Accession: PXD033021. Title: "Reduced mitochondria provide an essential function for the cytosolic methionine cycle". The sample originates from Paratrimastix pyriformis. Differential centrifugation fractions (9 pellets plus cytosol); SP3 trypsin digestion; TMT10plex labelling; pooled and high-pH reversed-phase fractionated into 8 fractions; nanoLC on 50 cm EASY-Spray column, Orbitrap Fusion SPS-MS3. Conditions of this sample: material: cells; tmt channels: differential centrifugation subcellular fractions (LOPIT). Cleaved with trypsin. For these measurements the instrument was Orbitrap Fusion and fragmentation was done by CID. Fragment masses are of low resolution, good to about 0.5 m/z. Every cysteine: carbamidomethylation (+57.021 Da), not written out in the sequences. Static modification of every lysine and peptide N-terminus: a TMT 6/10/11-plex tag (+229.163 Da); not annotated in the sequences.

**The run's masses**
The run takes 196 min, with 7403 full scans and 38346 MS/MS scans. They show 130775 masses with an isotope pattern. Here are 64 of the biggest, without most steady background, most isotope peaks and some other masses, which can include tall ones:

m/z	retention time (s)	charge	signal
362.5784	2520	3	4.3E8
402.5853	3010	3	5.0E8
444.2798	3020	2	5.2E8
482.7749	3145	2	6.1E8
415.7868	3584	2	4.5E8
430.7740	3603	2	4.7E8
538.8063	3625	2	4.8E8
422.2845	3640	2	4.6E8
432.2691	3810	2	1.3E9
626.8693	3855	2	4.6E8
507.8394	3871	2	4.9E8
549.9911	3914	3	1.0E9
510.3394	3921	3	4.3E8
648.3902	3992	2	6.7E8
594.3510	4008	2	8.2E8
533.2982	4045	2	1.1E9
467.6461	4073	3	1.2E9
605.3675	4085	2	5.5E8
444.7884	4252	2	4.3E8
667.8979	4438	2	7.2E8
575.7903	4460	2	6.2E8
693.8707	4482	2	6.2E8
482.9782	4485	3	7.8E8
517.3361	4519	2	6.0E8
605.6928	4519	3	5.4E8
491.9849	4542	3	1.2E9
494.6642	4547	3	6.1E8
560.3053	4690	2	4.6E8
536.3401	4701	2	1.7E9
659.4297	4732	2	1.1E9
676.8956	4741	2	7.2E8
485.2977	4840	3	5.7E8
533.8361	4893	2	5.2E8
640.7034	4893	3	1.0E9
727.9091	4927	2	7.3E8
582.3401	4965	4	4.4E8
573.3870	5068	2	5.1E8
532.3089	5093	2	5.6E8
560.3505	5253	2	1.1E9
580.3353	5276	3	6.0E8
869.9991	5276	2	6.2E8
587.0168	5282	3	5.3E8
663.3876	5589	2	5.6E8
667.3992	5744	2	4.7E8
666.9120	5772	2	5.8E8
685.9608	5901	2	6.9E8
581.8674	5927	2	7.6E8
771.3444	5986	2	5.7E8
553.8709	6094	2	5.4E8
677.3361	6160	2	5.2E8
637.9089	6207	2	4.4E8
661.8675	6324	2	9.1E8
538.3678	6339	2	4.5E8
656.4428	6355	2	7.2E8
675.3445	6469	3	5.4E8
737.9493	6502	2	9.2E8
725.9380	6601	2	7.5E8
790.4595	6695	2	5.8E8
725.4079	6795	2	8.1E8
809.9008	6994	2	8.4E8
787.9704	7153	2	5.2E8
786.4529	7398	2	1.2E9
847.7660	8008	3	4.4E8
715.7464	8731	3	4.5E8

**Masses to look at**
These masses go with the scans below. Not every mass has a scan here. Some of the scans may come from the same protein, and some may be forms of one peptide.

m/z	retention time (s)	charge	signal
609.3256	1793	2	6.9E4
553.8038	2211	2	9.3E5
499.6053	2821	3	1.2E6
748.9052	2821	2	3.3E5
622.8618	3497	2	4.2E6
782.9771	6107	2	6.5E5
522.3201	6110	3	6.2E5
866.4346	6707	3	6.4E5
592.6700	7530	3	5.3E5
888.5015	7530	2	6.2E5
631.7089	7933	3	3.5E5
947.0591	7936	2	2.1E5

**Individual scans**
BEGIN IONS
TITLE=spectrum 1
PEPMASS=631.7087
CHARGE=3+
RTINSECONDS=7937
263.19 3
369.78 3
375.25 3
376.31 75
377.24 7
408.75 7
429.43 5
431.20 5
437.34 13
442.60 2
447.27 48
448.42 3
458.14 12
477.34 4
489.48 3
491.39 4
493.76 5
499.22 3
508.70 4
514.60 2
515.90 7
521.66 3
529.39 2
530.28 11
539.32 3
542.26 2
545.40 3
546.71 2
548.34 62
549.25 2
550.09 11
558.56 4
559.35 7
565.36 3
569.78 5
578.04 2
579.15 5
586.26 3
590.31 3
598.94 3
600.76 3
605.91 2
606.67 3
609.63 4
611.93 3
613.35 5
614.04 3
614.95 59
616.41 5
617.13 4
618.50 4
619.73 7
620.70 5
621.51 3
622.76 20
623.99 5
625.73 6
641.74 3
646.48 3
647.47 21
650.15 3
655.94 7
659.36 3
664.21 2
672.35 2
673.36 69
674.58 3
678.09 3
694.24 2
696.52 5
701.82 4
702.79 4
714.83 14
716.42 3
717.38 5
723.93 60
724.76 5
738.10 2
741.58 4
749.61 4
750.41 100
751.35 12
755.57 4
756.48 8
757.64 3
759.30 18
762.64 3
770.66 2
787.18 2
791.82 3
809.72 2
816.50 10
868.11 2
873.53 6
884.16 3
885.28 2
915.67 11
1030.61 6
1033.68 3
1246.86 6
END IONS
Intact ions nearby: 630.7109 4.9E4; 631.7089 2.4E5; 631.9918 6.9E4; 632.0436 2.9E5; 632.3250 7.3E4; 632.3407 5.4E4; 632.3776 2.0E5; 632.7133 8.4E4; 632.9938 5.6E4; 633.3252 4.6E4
Putative peptide: LFQVVVDSEVTAK (99%)
Source protein: Structural maintenance of chromosomes protein (PAPYR_5151, A0ABQ8UIM5)
Fragment ions: y1 +K (376.31) | y2 +A (447.27) | y3 +T (548.34) | y4 +V (647.47) | y8++ (539.32) | b4 (717.38) | b5 +V (816.50) | b6 +V (915.67) | b6++ (458.14) | b7 +D (1030.61) | b10++ +SEV (673.36) | b11++ +T (723.93) | b12++ +A (759.30) | b9-H2O++ (614.95) | b11-H2O++ (714.83) | b12-H2O++ (750.41) | y8-H2O++ or y3-H2O (530.28) | y1 13C (377.24) | y2 13C (448.42) | y3 13C (549.25)

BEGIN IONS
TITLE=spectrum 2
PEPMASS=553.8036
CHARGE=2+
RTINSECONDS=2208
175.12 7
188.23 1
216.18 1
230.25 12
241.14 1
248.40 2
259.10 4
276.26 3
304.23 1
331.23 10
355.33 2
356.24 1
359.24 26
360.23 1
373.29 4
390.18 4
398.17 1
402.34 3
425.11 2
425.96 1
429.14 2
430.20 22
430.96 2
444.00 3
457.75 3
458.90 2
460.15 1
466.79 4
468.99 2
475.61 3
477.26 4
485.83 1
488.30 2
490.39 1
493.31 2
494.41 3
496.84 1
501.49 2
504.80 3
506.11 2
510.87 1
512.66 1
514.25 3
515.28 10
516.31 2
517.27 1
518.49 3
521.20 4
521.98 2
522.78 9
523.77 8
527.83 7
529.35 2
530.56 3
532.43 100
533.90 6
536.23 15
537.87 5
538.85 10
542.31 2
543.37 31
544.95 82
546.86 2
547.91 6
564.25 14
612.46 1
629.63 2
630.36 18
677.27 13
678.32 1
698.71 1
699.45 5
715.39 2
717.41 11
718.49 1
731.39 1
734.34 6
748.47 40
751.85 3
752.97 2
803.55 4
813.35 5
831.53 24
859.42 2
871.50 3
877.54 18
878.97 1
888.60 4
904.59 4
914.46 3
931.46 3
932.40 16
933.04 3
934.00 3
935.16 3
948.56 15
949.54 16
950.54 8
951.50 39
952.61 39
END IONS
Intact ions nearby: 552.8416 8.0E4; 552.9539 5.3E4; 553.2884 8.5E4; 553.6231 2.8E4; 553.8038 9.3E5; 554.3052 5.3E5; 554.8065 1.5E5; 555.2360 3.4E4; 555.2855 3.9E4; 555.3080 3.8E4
Putative peptide: EAISSNTR (99%)
Source protein: peptidylprolyl isomerase (PAPYR_9065, A0ABQ8U966)
Fragment ions: y1 +R (175.12) | y2 +T (276.26) | y3 +N (390.18) | y4 +S (477.26) | y5 +S (564.25) | y6 +I (677.27) | y7 +A (748.47) | b1 +E (359.24) | b2 +A (430.20) | b3 +I (543.37) | b4 +S (630.36) | b5 +S (717.41) | b6 +N (831.53) | b7 +T (932.40) | y2-NH3 (259.10) | y4-H2O++ (230.25) | b5-H2O (699.45) | b6-H2O (813.35) | b7-H2O (914.46) | a1 (331.23) | a2 (402.34) | a3 (515.28) | precursor-H2O++ (544.95) | b1 13C (360.23) | y6 13C (678.32) | b5 13C (718.49)

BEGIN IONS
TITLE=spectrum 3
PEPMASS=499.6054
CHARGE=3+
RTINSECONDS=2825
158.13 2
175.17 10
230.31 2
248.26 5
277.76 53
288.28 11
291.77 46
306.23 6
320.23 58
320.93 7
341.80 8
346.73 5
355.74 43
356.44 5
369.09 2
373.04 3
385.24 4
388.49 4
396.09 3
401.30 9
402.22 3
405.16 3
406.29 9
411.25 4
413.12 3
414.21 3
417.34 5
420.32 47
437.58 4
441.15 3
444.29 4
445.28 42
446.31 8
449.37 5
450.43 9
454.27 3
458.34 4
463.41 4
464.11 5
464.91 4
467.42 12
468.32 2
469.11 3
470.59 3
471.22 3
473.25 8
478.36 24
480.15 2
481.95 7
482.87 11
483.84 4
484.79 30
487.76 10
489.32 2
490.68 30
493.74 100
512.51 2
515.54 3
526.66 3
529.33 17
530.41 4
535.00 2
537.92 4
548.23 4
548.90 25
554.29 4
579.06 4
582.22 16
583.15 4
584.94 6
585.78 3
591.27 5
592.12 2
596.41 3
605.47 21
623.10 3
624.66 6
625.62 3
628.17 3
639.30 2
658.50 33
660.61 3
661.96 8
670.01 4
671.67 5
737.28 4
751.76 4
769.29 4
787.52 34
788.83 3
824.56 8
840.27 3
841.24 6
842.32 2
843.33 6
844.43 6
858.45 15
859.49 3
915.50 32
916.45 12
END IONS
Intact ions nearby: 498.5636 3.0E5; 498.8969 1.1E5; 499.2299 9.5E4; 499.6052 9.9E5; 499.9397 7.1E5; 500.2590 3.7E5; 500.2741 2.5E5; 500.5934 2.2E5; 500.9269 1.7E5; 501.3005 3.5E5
Putative peptide: TGGHGAEEQILR (99%)
Source protein: Structural maintenance of chromosomes protein (PAPYR_5151, A0ABQ8UIM5)
Fragment ions: y1 +R (175.17) | y2 +L (288.28) | y3 +I (401.30) | y4 +Q (529.33) | y5 +E (658.50) | y6 +E (787.52) | y7 +A (858.45) | y8 +G (915.50) | b3 +TGG (445.28) | b4 +H (582.22) | b4++ (291.77) | b5 +G (639.30) | b5++ (320.23) | b6++ +A (355.74) | b7++ +E (420.32) | b8++ +E (484.79) | b9++ +Q (548.90) | b10++ +I (605.47) | precursor-H2O+++ (493.74) | y3 13C (402.22) | b3 13C (446.31) | y4 13C (530.41) | b4 13C (583.15) | y7 13C (859.49) | y8 13C (916.45)

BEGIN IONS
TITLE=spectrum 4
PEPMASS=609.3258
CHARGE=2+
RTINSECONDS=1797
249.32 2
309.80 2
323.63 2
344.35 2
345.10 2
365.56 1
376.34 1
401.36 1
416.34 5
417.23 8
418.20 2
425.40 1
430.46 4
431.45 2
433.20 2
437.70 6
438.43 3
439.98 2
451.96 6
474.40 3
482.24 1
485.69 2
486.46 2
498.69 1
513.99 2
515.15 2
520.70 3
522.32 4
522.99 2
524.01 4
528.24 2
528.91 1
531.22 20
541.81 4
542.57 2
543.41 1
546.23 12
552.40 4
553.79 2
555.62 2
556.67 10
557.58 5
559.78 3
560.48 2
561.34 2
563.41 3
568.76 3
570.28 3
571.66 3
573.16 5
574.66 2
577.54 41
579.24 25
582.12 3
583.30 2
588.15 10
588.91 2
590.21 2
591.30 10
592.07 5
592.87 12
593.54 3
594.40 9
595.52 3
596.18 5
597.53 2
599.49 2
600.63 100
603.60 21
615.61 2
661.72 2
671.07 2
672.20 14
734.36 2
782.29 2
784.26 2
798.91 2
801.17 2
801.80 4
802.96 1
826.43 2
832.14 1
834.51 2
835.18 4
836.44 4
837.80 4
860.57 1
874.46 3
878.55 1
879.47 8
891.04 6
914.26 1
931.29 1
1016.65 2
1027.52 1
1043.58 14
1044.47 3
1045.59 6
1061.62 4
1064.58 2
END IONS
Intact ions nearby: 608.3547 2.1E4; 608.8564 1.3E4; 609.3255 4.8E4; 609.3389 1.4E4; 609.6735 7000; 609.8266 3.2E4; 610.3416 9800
Putative peptide: NGRDELER (70%) / another sequence or form (30%)
Source protein: peptidylprolyl isomerase (PAPYR_9065, A0ABQ8U966), if the peptide is right
Fragment ions: y3 +LER (417.23) | y4 +E (546.23) | y7 +GRD (874.46) | b4 (672.20) | b7 +ELE (1043.58) | y4-H2O (528.24) | precursor-H2O++ (600.63) | y3 13C (418.20) | b7 13C (1044.47)

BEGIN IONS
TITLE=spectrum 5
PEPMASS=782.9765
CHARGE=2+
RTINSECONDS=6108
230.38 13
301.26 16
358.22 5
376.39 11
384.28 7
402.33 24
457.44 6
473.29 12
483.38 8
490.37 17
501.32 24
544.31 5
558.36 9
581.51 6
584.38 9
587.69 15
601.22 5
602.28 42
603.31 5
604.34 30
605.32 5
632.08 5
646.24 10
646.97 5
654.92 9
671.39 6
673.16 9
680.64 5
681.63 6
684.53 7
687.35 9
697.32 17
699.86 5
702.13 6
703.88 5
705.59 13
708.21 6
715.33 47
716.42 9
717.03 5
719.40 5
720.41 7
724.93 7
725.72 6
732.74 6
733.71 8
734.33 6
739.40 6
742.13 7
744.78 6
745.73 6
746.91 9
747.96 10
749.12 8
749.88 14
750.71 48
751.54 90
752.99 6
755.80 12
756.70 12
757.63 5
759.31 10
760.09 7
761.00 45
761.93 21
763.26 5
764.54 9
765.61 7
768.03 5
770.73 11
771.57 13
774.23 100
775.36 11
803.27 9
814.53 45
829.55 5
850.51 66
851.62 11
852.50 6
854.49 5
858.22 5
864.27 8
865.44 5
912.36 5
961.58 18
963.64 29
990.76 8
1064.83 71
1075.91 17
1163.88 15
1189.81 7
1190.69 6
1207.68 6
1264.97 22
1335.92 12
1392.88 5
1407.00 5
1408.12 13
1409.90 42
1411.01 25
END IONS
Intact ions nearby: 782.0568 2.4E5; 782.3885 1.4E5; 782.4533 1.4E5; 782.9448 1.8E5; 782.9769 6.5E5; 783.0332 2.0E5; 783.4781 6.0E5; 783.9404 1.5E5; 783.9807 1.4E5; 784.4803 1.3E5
Putative peptide: ATVTIVFNNK (99%)
Source protein: Structural maintenance of chromosomes protein (PAPYR_5151, A0ABQ8UIM5)
Fragment ions: y1 +K (376.39) | y2 +N (490.37) | y3 +N (604.34) | y4 +F (751.54) | y5 +V (850.51) | y6 +I (963.64) | y7 +T (1064.83) | y8 +V (1163.88) | y9 +T (1264.97) | b1 +A (301.26) | b2 +T (402.33) | b3 +V (501.32) | b4 +T (602.28) | b5 +I (715.33) | b6 +V (814.53) | b7 +F (961.58) | b8 +N (1075.91) | b9 +N (1189.81) | y1-H2O (358.22) | b2-H2O (384.28) | b3-H2O (483.38) | b4-H2O (584.38) | a3 or y2-NH3 (473.29) | precursor-H2O++ (774.23) | b4 13C (603.31) | y3 13C (605.32) | b5 13C (716.42) | y5 13C (851.62)

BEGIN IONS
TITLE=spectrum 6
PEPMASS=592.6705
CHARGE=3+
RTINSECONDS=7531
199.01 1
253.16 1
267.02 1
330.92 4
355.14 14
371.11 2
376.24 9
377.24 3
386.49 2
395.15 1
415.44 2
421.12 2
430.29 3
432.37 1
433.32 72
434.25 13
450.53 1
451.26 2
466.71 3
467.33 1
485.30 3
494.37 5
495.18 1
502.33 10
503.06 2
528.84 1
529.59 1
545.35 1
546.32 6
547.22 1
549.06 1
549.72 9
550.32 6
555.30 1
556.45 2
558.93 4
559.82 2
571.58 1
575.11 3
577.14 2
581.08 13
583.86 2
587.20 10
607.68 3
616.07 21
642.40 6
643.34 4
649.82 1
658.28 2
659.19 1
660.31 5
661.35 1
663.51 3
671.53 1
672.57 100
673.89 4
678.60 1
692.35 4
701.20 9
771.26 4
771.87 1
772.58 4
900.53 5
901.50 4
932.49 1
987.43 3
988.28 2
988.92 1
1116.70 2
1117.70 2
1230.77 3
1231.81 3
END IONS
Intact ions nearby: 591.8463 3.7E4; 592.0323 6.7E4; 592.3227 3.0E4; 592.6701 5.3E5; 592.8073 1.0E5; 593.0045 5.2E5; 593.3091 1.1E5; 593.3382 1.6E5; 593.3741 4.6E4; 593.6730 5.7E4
Putative peptide: WLLEESENLGK (99%)
Source protein: Structural maintenance of chromosomes protein (PAPYR_5151, A0ABQ8UIM5)
Fragment ions: y1 +K (376.24) | y2 +G (433.32) | y3 +L (546.32) | y4 +N (660.31) | y4++ (330.92) | b5 (900.53) | b6 +S (987.43) | b8++ +EN (616.07) | b9++ +L (672.57) | b10++ +G (701.20) | b6-H2O++ (485.30) | b7-H2O++ (549.72) | b9-H2O++ (663.51) | y1 13C (377.24) | y2 13C (434.25) | y3 13C (547.22) | y4 13C (661.35) | b6 13C (988.28)

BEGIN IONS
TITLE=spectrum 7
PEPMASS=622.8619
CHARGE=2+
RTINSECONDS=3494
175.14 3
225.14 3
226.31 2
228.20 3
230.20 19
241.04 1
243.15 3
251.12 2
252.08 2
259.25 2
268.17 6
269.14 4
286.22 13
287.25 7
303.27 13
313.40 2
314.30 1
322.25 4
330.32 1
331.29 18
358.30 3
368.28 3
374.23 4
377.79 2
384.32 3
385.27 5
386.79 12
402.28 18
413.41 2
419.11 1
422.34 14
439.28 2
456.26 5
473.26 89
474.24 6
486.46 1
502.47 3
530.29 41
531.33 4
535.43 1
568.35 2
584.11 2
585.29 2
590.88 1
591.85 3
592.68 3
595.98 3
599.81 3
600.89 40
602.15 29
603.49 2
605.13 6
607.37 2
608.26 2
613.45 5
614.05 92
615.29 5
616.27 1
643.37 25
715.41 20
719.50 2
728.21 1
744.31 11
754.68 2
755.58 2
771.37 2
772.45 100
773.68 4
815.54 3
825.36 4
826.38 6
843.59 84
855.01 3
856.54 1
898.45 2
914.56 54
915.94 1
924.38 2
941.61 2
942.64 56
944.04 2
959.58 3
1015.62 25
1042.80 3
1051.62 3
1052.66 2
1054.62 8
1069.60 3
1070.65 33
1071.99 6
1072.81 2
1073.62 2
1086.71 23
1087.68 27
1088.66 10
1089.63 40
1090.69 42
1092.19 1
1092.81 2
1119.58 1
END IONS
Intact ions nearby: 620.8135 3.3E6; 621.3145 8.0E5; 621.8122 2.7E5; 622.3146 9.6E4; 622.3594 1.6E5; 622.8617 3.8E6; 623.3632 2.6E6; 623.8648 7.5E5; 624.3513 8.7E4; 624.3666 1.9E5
Putative peptide: TAQLEAVQR (99%)
Source protein: peptidylprolyl isomerase (PAPYR_9065, A0ABQ8U966)
Fragment ions: y1 +R (175.14) | y4 +AVQ (473.26) | y5 +E (602.15) | y6 +L (715.41) | y7 +Q (843.59) | y7++ (422.34) | y8 +A (914.56) | b1 +T (331.29) | b3 +AQ (530.29) | b4 +L (643.37) | b5 +E (772.45) | b7 +AV (942.64) | b8 +Q (1070.65) | y2-NH3 (286.22) | y4-NH3 (456.26) | y5-NH3 (585.29) | b5-NH3 (755.58) | a2 (374.23) | a3 (502.47) | a6 (815.54) | y2 or a1 (303.27) | y3 or b2 (402.28) | precursor-H2O++ (614.05) | y4 13C (474.24) | b3 13C (531.33)

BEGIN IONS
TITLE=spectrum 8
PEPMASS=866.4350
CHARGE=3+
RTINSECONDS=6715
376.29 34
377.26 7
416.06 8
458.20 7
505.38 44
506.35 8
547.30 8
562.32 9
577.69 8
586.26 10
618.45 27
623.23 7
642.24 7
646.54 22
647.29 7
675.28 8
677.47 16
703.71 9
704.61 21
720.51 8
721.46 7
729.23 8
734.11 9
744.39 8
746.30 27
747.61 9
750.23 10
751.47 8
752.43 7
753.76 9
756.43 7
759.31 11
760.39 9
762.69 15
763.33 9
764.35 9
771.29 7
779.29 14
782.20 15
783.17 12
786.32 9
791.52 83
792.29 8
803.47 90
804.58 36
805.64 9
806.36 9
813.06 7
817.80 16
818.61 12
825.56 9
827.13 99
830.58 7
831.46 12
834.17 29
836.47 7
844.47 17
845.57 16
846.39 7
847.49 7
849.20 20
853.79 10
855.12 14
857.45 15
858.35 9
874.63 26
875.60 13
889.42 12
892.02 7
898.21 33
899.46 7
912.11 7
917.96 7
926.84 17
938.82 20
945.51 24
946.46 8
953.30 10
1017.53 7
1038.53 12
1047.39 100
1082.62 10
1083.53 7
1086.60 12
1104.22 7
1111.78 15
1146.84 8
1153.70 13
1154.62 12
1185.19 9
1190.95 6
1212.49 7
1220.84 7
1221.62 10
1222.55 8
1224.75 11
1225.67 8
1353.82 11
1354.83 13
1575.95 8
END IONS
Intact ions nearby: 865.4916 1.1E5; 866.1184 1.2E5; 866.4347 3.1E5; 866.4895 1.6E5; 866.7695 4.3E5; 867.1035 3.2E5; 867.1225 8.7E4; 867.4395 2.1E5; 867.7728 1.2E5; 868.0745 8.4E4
Putative peptide: AGGEFDFEAAEGGGGAAAGQLEK (99%)
Source protein: Structural maintenance of chromosomes protein (PAPYR_5151, A0ABQ8UIM5)
Fragment ions: y1 +K (376.29) | y2 +E (505.38) | y3 +L (618.45) | y4 +Q (746.30) | y5 +G (803.47) | y6 +A (874.63) | y7 +A (945.51) | b6 (806.36) | b8 +FE (1082.62) | b9 +A (1153.70) | b10 +A (1224.75) | b11 +E (1353.82) | b11++ (677.47) | b14++ +GGG (763.33) | b15++ +G (791.52) | b16++ +A (827.13) | b18++ +AA (898.21) | b21++ +GQL (1047.39) | y6-NH3 (857.45) | b22++ or y21-H2O++ (1111.78) | y1 13C (377.26) | y2 13C (506.35) | y5 13C (804.58) | y6-NH3 13C (858.35) | y6 13C (875.60) | y7 13C (946.46) | b8 13C (1083.53) | b10 13C (1225.67)

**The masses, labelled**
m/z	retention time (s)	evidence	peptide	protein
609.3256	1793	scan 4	NGRDELER (uncertain)	peptidylprolyl isomerase (A0ABQ8U966), if the peptide is right
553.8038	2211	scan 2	EAISSNTR	peptidylprolyl isomerase (A0ABQ8U966)
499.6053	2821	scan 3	TGGHGAEEQILR	Structural maintenance of chromosomes protein (A0ABQ8UIM5)
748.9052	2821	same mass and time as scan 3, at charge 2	TGGHGAEEQILR	Structural maintenance of chromosomes protein (A0ABQ8UIM5)
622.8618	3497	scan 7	TAQLEAVQR	peptidylprolyl isomerase (A0ABQ8U966)
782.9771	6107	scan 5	ATVTIVFNNK	Structural maintenance of chromosomes protein (A0ABQ8UIM5)
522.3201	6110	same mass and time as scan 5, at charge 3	ATVTIVFNNK	Structural maintenance of chromosomes protein (A0ABQ8UIM5)
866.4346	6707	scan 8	AGGEFDFEAAEGGGGAAAGQLEK	Structural maintenance of chromosomes protein (A0ABQ8UIM5)
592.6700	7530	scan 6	WLLEESENLGK	Structural maintenance of chromosomes protein (A0ABQ8UIM5)
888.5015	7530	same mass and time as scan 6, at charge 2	WLLEESENLGK	Structural maintenance of chromosomes protein (A0ABQ8UIM5)
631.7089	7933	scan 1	LFQVVVDSEVTAK	Structural maintenance of chromosomes protein (A0ABQ8UIM5)
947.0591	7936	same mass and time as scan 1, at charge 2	LFQVVVDSEVTAK	Structural maintenance of chromosomes protein (A0ABQ8UIM5)

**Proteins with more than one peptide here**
- Scans 1, 3, 5, 6 and 8: 5 peptides of Structural maintenance of chromosomes protein (PAPYR_5151, A0ABQ8UIM5). These scans cover residues 77-86, 418-429, 644-656 and 1089-1122 of its 1541 residues.
- Scans 2 and 7: 2 peptides of peptidylprolyl isomerase (PAPYR_9065, A0ABQ8U966). These scans cover residues 200-207 and 240-248 of its 446 residues. Scan 4 may belong here too.